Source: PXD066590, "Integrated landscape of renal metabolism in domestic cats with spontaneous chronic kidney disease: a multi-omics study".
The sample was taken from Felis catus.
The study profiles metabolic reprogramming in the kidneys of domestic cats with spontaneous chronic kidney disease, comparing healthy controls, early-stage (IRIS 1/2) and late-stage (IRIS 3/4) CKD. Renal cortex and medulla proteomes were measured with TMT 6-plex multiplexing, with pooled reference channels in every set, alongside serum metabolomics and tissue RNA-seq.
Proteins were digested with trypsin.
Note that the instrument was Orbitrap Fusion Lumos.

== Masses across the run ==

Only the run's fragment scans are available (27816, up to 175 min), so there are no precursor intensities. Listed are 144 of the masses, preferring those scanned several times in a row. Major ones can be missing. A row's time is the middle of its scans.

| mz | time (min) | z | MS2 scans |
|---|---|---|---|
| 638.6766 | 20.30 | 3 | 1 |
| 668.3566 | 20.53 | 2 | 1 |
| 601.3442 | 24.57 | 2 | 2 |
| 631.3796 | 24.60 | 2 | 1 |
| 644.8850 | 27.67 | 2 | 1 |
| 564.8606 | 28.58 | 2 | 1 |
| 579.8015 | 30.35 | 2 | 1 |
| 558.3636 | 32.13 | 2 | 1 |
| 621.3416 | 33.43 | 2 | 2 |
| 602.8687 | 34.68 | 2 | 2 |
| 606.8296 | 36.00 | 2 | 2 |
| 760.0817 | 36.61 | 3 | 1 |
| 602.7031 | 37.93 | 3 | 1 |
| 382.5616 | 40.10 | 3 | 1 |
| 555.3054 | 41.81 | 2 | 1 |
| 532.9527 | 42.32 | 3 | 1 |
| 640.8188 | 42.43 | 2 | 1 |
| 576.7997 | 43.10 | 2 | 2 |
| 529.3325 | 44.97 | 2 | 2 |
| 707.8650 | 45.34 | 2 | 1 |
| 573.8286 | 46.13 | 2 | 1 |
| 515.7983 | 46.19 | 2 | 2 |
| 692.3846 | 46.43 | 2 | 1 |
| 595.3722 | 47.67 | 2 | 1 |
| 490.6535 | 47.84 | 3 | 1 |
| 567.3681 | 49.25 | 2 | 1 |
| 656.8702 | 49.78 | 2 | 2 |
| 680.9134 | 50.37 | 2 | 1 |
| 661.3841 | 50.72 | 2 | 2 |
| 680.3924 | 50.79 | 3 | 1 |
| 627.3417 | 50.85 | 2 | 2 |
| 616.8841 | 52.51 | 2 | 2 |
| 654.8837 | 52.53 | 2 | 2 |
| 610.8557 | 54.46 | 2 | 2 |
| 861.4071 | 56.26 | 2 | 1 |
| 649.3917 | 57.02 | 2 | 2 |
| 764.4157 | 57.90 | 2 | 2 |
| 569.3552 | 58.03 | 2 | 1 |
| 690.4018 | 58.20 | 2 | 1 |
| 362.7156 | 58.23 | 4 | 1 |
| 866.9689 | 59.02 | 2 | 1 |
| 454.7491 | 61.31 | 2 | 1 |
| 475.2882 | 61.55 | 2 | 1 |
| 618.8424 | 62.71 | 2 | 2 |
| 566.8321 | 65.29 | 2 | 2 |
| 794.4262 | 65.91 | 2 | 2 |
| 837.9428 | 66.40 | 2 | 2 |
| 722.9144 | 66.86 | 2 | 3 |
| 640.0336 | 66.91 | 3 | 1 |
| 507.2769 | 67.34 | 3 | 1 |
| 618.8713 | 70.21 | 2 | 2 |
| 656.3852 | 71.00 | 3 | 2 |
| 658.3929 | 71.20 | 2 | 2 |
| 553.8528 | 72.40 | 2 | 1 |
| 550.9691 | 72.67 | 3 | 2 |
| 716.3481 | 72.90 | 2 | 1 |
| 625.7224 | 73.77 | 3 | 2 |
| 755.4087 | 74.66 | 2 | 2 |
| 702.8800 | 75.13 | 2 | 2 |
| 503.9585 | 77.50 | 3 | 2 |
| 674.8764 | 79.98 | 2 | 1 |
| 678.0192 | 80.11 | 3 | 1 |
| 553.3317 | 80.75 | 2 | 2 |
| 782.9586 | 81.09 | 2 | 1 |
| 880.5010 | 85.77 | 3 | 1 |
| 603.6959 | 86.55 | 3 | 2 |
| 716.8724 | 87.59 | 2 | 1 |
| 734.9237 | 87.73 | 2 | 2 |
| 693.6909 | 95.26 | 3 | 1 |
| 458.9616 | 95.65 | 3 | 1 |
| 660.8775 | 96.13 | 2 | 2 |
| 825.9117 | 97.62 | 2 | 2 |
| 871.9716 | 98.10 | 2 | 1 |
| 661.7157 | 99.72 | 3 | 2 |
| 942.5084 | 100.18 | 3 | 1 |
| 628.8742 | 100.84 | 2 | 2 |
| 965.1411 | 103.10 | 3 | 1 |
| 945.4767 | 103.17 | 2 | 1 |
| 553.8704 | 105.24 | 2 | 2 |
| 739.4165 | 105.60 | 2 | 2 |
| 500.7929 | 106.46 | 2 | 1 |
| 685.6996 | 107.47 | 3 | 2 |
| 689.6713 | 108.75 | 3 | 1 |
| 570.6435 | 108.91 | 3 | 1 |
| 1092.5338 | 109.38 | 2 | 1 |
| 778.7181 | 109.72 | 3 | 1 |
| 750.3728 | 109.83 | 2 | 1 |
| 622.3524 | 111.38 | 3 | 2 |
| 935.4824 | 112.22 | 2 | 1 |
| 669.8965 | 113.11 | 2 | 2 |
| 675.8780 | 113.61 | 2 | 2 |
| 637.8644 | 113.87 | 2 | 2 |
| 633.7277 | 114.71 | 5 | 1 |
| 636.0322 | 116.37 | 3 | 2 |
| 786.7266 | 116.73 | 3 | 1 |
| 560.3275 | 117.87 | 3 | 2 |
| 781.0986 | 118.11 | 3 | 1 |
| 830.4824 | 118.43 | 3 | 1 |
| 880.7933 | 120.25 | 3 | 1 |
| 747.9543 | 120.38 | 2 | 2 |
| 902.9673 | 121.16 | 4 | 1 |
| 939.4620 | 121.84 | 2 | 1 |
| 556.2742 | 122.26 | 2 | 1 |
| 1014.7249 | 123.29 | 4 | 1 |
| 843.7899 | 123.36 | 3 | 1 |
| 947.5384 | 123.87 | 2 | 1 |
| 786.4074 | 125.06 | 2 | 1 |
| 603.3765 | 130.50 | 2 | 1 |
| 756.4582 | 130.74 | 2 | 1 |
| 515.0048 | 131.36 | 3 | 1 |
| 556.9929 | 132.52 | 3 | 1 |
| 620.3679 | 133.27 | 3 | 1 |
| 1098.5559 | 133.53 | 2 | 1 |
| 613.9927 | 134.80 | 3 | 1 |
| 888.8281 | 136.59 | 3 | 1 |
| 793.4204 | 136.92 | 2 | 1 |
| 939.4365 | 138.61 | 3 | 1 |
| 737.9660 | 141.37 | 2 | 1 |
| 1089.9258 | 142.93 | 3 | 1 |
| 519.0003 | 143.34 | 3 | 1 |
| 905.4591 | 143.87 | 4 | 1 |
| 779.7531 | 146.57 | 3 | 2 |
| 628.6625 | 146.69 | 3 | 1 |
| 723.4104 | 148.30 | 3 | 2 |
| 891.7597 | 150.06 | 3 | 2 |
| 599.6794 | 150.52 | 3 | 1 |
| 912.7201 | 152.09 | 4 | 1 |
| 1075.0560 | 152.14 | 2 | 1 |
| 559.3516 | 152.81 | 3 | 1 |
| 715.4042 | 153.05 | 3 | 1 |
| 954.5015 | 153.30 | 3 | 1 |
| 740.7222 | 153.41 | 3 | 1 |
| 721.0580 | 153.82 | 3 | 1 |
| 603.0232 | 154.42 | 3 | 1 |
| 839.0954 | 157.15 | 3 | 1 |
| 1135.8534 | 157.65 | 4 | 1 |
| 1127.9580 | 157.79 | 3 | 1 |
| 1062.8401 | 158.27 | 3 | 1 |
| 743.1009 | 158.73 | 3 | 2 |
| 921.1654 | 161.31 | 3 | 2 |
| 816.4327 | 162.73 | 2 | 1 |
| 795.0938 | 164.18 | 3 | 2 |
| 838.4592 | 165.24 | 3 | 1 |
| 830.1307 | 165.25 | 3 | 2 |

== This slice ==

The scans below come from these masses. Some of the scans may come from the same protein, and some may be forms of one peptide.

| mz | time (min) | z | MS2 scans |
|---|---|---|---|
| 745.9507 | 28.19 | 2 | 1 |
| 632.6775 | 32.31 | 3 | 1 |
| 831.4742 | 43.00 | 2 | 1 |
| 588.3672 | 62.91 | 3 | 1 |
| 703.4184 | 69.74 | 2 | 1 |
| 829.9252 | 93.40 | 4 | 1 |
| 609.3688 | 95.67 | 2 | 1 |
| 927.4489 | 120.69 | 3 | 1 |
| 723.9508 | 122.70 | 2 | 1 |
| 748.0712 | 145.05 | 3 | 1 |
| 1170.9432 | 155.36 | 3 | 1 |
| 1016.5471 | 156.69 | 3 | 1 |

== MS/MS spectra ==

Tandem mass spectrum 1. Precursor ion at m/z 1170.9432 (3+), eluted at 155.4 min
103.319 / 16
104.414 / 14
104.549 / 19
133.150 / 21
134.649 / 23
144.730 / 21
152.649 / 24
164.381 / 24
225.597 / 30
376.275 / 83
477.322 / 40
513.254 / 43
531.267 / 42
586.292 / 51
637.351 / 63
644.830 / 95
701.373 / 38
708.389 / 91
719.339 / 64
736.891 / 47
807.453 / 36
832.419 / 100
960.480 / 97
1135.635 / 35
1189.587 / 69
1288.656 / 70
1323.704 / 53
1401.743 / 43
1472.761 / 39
Interpreted peaks: 376.275: y1 +K[TMT6plex], 477.322: y2 +T, 637.351: y3 +C[Carbamidomethyl], 708.389: y4 +A, 807.453: y5 +V, 1135.635: y8 +SQL, 1323.704: y10 +ST, 719.339: b5, 832.419: b6 +L, 960.480: b7 +Q, 1189.587: b9 +TQ, 1288.656: b10 +V, 1401.743: b11 +I
Top candidate: [TMT6plex]-TEDSGLQTQVIAAATQC[Carbamidomethyl]ALSTSQLVAC[Carbamidomethyl]TK[TMT6plex] 99%

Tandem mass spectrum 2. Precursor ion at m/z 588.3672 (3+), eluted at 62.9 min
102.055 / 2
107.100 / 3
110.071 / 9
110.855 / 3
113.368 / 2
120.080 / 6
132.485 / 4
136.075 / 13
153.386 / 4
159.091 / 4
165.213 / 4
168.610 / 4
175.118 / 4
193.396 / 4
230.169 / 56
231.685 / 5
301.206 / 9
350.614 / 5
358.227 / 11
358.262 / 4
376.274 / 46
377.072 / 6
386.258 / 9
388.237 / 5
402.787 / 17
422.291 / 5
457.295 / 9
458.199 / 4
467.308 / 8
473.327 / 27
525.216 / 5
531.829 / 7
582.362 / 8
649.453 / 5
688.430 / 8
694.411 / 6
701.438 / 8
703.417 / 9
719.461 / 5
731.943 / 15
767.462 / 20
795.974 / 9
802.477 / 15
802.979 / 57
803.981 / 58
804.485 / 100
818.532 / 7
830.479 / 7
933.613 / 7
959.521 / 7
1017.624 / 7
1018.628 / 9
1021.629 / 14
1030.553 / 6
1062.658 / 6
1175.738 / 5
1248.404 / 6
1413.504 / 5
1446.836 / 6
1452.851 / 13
Interpreted peaks: 376.274: y1 +K[TMT6plex], 402.787: y3^2 +AK[TMT6plex], 933.613: y4 +E, 467.308: y4^2, 1062.658: y5 +E, 531.829: y5^2, 1175.738: y6 +I, 688.430: y8^2 +SL, 731.943: y9^2 +S, 301.206: b1 +[TMT6plex]-A, 388.237: b2 +S, 701.438: b5 +SLI, 830.479: b6 +E, 959.521: b7 +E, 1030.553: b8 +A, 694.411: b9^2 +K[TMT6plex], 358.262: y1-H2O, 582.362: precursor-H2O^3, 102.055: Imm-E, 230.169: intact tag
Top candidate: [TMT6plex]-ASSLIEEAK[TMT6plex]K[TMT6plex] 99%

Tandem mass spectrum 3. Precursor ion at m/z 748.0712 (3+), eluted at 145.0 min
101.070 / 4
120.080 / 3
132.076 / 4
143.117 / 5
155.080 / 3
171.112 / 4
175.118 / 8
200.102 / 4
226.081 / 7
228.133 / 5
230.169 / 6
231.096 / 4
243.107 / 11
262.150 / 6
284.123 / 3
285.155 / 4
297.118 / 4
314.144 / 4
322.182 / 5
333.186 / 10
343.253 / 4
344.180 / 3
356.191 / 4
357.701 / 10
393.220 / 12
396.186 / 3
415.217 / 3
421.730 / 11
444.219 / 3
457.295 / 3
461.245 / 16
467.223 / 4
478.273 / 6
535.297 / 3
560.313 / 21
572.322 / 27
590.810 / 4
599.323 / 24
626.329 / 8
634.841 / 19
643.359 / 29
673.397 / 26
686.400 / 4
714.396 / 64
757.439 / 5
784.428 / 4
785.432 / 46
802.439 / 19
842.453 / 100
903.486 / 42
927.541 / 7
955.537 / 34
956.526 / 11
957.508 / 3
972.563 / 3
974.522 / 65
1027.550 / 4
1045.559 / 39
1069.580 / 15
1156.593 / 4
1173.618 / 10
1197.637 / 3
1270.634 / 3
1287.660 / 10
Interpreted peaks: 175.118: y1 +R, 262.150: y2 +S, 333.186: y3 +A, 461.245: y4 +Q, 560.313: y5 +V, 673.397: y6 +L, 802.439: y7 +E, 903.486: y8 +T, 974.522: y9 +A, 1045.559: y10 +A, 1173.618: y11 +Q, 1287.660: y12 +N, 343.253: b1 +[TMT6plex]-L, 457.295: b2 +N, 572.322: b3 +D, 643.359: b4 +A, 714.396: b5 +A, 785.432: b6 +A, 842.453: b7 +G, 955.537: b8 +L, 1069.580: b9 +N, 1197.637: b10 +Q, 444.219: y4-NH3, 784.428: y7-H2O, 1027.550: y10-H2O, 1156.593: y11-NH3, 1270.634: y12-NH3, 626.329: b4-NH3, 686.400: a5, 757.439: a6, 927.541: a8, 143.117: int GL-CO, 171.112: int GL, 200.102: int QA, 228.133: int LN, 231.096: int TE, 243.107: int NQ, 285.155: int GLN, 314.144: int NQA, 344.180: int TEL, 356.191: int LNQ, 415.217: int ATEL, 101.070: Imm-Q, 230.169: intact tag
Top candidate: [TMT6plex]-LNDAAAGLNQAATELVQASR 99%

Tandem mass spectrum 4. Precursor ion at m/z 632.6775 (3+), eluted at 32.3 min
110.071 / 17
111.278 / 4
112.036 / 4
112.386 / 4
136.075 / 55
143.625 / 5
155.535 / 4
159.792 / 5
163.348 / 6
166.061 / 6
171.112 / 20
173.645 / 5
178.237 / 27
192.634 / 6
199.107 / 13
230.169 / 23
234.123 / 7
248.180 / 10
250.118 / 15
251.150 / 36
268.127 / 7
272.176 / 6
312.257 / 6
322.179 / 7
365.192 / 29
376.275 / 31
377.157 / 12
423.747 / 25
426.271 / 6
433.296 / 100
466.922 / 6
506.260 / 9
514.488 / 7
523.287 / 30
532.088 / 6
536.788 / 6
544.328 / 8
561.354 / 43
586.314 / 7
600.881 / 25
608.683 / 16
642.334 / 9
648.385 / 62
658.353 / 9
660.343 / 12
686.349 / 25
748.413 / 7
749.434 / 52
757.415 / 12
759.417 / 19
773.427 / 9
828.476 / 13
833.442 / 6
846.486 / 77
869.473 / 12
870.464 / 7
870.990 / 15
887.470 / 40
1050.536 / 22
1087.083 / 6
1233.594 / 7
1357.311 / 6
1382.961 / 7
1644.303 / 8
Interpreted peaks: 376.275: y1 +K[TMT6plex], 433.296: y2 +G, 561.354: y3 +Q, 648.385: y4 +S, 749.434: y5 +T, 846.486: y6 +P, 423.747: y6^2, 251.150: b2 +LH, 365.192: b3 +N, 660.343: b6 +PPT, 773.427: b7 +I, 887.470: b8 +N, 1050.536: b9 +Y, 544.328: y3-NH3, 828.476: y6-H2O, 757.415: y12-H2O^2, 642.334: b6-H2O, 171.112: int PT-CO, 199.107: int PT, 523.287: int PPTIN, 686.349: int PPTINY, 110.071: Imm-H, 136.075: Imm-Y, 230.169: intact tag
Top candidate: LHNPPTINYPTSQGK[TMT6plex] 99%

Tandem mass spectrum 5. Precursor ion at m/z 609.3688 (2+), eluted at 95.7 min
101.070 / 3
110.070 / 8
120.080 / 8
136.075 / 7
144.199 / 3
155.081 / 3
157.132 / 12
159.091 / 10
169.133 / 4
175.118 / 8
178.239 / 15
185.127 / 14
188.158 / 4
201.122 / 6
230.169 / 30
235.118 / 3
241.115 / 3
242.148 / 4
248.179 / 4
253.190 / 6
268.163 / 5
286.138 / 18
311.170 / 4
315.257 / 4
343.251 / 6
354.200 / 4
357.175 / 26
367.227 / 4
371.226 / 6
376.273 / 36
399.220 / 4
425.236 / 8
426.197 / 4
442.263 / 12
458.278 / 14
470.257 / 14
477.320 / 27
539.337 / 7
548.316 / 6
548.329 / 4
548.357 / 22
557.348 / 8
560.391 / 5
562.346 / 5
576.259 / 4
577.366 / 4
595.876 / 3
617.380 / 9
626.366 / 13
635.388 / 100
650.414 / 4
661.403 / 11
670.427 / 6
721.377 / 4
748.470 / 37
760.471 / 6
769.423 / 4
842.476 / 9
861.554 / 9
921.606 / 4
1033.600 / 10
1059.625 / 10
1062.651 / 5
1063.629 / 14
Interpreted peaks: 376.273: y1 +K[TMT6plex], 477.320: y2 +T, 548.357: y3 +A, 635.388: y4 +S, 748.470: y5 +I, 861.554: y6 +L, 1033.600: y8 +GD, 185.127: b2 +AL, 242.148: b3 +G, 357.175: b4 +D, 470.257: b5 +L, 617.380: y4-H2O, 157.132: a2, 442.263: a5, 201.122: int IS, 286.138: int LGD, 399.220: int LGDL, 230.169: intact tag
Top candidate: ALGDLISATK[TMT6plex] 99%

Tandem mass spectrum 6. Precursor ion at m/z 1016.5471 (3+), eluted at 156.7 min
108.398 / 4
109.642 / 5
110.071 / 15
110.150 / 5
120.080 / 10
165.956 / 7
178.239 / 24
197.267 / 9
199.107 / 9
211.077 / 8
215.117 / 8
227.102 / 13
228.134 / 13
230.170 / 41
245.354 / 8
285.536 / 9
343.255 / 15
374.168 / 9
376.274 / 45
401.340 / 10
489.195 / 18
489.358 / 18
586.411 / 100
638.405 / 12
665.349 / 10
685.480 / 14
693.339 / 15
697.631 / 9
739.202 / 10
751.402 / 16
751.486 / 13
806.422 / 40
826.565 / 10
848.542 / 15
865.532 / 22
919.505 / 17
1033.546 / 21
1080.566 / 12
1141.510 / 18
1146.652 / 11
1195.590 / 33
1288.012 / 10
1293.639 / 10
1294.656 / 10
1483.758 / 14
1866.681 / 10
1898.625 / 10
Interpreted peaks: 376.274: y1 +K[TMT6plex], 489.358: y2 +L, 586.411: y3 +P, 685.480: y4 +V, 848.542: y5 +Y, 343.255: b1 +[TMT6plex]-L, 638.405: b4 +PPT, 751.486: b5 +L, 865.532: b6 +N, 1483.758: b11, 374.168: int PEF, 489.195: int PEFD, 120.080: Imm-F, 230.170: intact tag
Top candidate: [TMT6plex]-LPPTLNLDC[Carbamidomethyl]TEPEFDLNYVPLK[TMT6plex] as its M+1 isotope 90%

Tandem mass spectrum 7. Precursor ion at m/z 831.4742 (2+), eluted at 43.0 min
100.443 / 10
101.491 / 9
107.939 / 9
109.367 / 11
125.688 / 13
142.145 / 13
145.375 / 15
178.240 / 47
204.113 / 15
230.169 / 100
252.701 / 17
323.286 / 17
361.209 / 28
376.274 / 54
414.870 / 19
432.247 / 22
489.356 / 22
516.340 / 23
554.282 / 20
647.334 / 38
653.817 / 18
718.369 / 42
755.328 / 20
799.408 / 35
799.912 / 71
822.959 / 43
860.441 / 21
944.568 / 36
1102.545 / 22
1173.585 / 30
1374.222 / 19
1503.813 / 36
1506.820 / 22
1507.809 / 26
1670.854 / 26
Interpreted peaks: 376.274: y1 +K[TMT6plex], 489.356: y2 +I, 944.568: y7, 361.209: b1 +[TMT6plex]-M, 432.247: b2 +A, 647.334: b4 +TN, 718.369: b5 +A, 860.441: b7 +AA, 1102.545: b9 +QN, 1173.585: b10 +A, 822.959: precursor-NH3^2, 230.169: intact tag
Top candidate: [TMT6plex]-MATNAAAQNAIK[TMT6plex] 99%

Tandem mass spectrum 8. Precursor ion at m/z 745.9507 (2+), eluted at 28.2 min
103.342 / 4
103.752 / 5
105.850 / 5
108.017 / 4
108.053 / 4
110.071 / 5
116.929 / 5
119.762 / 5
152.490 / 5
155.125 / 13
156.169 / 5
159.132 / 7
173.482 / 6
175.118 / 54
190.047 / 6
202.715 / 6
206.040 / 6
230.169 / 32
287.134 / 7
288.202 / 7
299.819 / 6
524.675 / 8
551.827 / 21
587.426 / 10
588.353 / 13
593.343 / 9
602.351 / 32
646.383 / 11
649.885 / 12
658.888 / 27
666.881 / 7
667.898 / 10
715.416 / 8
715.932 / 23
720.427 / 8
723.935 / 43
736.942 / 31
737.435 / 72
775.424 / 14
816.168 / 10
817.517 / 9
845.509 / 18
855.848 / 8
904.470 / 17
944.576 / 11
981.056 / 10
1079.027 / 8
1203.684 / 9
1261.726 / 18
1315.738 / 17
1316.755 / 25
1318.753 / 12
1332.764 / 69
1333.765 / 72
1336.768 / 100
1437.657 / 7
Interpreted peaks: 175.118: y1 +R, 288.202: y2 +L, 646.383: y6, 775.424: y7 +E, 904.470: y8 +E, 587.426: b1 +[TMT6plex]-K[TMT6plex], 845.509: b3 +EE, 944.576: b4 +V, 551.827: b6^2 +TG, 1203.684: b7 +T, 602.351: b7^2, 658.888: b8^2 +L, 593.343: b7-H2O^2, 649.885: b8-H2O^2, 817.517: a3, 736.942: precursor-H2O^2, 737.435: precursor-NH3^2, 230.169: intact tag
Top candidate: [TMT6plex]-K[TMT6plex]EEVTGTLR 99%

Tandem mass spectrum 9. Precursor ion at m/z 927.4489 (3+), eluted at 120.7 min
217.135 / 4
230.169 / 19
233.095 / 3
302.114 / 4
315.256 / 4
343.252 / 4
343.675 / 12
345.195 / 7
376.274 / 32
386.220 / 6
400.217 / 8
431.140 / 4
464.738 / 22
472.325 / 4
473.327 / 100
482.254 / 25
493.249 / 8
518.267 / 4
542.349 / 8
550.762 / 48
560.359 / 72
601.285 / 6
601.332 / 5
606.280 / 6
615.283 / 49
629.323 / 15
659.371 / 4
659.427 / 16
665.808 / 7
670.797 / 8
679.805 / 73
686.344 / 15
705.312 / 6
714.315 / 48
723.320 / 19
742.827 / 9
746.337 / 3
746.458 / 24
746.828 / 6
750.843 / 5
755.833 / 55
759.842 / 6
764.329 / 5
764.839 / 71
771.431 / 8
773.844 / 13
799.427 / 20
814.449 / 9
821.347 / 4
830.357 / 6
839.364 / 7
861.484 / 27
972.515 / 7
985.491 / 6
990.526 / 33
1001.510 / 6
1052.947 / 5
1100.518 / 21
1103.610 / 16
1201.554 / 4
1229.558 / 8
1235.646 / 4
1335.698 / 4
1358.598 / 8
Interpreted peaks: 376.274: y1 +K[TMT6plex], 473.327: y2 +P, 560.359: y3 +S, 659.427: y4 +V, 746.458: y5 +S, 861.484: y6 +D, 990.526: y7 +E, 1103.610: y8 +L, 1335.698: y10 +TM, 345.195: b1 +[TMT6plex]-D, 482.254: b2 +H, 629.323: b3 +F, 686.344: b4 +G, 343.675: b4^2, 799.427: b5 +L, 400.217: b5^2, 464.738: b6^2 +E, 985.491: b7 +G, 493.249: b7^2, 1100.518: b8 +D, 550.762: b8^2, 1229.558: b9 +E, 615.283: b9^2, 1358.598: b10 +E, 679.805: b10^2, 723.320: b11^2 +S, 773.844: b12^2 +T, 839.364: b13^2 +M, 542.349: y3-H2O, 972.515: y7-H2O, 606.280: b9-H2O^2, 670.797: b10-H2O^2, 714.315: b11-H2O^2, 764.839: b12-H2O^2, 830.357: b13-H2O^2, 601.332: a3, 771.431: a5, 233.095: int TM, 431.140: int EGDE, 230.169: intact tag
Top candidate: [TMT6plex]-DHFGLEGDEESTMLEDSVSPK[TMT6plex] 99%

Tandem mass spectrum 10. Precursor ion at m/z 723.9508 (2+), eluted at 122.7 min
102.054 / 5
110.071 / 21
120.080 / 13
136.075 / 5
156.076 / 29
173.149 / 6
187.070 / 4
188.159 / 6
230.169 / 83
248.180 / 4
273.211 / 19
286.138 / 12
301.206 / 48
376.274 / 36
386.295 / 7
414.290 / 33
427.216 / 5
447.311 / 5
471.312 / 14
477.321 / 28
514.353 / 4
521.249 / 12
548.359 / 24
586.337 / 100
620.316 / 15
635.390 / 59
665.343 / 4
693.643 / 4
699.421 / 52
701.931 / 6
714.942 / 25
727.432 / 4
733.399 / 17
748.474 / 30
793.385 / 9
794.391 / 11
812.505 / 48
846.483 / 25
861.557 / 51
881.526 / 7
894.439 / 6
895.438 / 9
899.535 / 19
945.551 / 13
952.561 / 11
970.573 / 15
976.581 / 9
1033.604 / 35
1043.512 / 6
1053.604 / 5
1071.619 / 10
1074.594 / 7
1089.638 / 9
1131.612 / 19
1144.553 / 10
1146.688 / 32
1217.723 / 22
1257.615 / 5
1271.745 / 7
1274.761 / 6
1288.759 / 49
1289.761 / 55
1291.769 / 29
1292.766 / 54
Against scan 5, the neutral mass is about 229.16 Da heavier. Recurring here: scan 5's y1, y2, y3, y4, y5, y6 and y8. Moved by the same mass: scan 5's b2 to 414.290, b3 to 471.312, b4 to 586.337, b5 to 699.421.
Interpreted peaks: 376.274: y1 +K[TMT6plex], 477.321: y2 +T, 548.359: y3 +A, 635.390: y4 +S, 748.474: y5 +I, 861.557: y6 +L, 976.581: y7 +D, 1033.604: y8 +G, 1146.688: y9 +L, 301.206: b1 +[TMT6plex]-A, 414.290: b2 +L, 471.312: b3 +G, 586.337: b4 +D, 699.421: b5 +L, 812.505: b6 +I, 899.535: b7 +S, 970.573: b8 +A, 1071.619: b9 +T, 881.526: b7-H2O, 952.561: b8-H2O, 1053.604: b9-H2O, 273.211: a1, 386.295: a2, 714.942: precursor-H2O^2, 286.138: int LGD, 230.169: intact tag
Top candidate: [TMT6plex]-ALGDLISATK[TMT6plex] 99%

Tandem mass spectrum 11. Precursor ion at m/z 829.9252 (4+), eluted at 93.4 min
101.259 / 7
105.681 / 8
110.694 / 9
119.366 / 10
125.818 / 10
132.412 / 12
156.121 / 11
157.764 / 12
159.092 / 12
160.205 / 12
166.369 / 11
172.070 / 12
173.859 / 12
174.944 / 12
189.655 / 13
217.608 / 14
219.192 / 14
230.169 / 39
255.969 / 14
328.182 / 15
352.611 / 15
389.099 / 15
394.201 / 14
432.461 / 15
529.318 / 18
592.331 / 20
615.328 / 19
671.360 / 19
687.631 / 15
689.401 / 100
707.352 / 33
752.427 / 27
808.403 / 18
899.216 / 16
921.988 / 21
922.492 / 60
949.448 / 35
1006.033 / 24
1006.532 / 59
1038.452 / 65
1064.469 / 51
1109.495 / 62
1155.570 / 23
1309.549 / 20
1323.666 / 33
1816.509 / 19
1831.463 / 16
Interpreted peaks: 689.401: y4, 752.427: y9^2, 922.492: y13^2, 615.328: y13^3, 1006.532: y15^2 +PA, 671.360: y15^3, 592.331: b3 +[TMT6plex]-FSQ, 707.352: b4 +D, 808.403: b5 +T, 1038.452: b7 +DD, 1109.495: b8 +A, 394.201: y5-NH3^2, 230.169: intact tag
Top candidate: [TMT6plex]-FSQDTDDAPVPAPAGDQK[TMT6plex]DVDPSEK[TMT6plex] 90%

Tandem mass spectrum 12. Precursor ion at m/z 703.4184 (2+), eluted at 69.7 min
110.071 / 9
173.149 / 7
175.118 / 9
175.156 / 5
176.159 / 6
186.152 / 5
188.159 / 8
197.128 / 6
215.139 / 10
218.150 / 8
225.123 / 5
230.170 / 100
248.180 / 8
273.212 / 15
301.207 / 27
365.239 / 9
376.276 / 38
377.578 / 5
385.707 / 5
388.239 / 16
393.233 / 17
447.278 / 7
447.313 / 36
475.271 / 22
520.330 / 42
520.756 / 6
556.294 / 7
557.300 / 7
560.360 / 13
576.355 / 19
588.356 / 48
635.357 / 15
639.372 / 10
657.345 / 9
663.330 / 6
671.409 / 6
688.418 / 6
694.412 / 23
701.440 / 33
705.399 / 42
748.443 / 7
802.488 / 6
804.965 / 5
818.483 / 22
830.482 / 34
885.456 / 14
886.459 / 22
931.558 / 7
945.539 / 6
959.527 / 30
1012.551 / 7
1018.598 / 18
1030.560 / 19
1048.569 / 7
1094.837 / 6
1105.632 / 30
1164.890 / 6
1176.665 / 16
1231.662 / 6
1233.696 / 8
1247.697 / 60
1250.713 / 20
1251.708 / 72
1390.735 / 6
Against scan 2, this peptide measures about 357.26 Da lighter. Recurring here: that scan's b1, b2, b5, b6, b7, b8 and y1. Moved by the same mass: that scan's y4 to 576.355 (y3 here), y5 to 705.399 (y4 here), y6 to 818.483 (y5 here).
Interpreted peaks: 376.276: y1 +K[TMT6plex], 447.313: y2 +A, 576.355: y3 +E, 705.399: y4 +E, 818.483: y5 +I, 931.558: y6 +L, 1018.598: y7 +S, 1105.632: y8 +S, 301.207: b1 +[TMT6plex]-A, 388.239: b2 +S, 475.271: b3 +S, 588.356: b4 +L, 701.440: b5 +I, 830.482: b6 +E, 959.527: b7 +E, 1030.560: b8 +A, 1012.551: b8-H2O, 273.212: a1, 447.278: a3, 560.360: a4, 802.488: a6, 694.412: precursor-H2O^2, 230.170: intact tag
Top candidate: [TMT6plex]-ASSLIEEAK[TMT6plex] 99%

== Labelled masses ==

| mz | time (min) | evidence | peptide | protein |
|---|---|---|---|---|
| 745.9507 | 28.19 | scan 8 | [TMT6plex]-K[TMT6plex]EEVTGTLR | TLN1 |
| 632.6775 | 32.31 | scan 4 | LHNPPTINYPTSQGK[TMT6plex] | AADAT |
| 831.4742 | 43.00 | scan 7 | [TMT6plex]-MATNAAAQNAIK[TMT6plex] | TLN1 |
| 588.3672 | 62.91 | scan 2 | [TMT6plex]-ASSLIEEAK[TMT6plex]K[TMT6plex] | TLN1 |
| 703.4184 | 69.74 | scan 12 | [TMT6plex]-ASSLIEEAK[TMT6plex] | TLN1 |
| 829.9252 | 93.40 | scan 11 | [TMT6plex]-FSQDTDDAPVPAPAGDQK[TMT6plex]DVDPSEK[TMT6plex] | NUCB1 |
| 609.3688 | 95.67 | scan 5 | ALGDLISATK[TMT6plex] | TLN1 |
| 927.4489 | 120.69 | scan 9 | [TMT6plex]-DHFGLEGDEESTMLEDSVSPK[TMT6plex] | TLN1 |
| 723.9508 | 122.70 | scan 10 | [TMT6plex]-ALGDLISATK[TMT6plex] | TLN1 |
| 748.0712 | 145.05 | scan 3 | [TMT6plex]-LNDAAAGLNQAATELVQASR | TLN1 |
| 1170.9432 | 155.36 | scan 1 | [TMT6plex]-TEDSGLQTQVIAAATQC[Carbamidomethyl]ALSTSQLVAC[Carbamidomethyl]TK[TMT6plex] | TLN1 |
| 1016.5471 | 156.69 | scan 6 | [TMT6plex]-LPPTLNLDC[Carbamidomethyl]TEPEFDLNYVPLK[TMT6plex] as its M+1 isotope | OXSM |

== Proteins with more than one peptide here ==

- Scans 1, 2, 3, 5, 7, 8, 9, 10 and 12: 8 peptides of Talin 1 (TLN1, A0ABI7X3T2). These scans cover residues 138-146, 407-427, 693-721, 899-910, 1162-1171, 1242-1261 and 2090-2099 of its 2541 residues.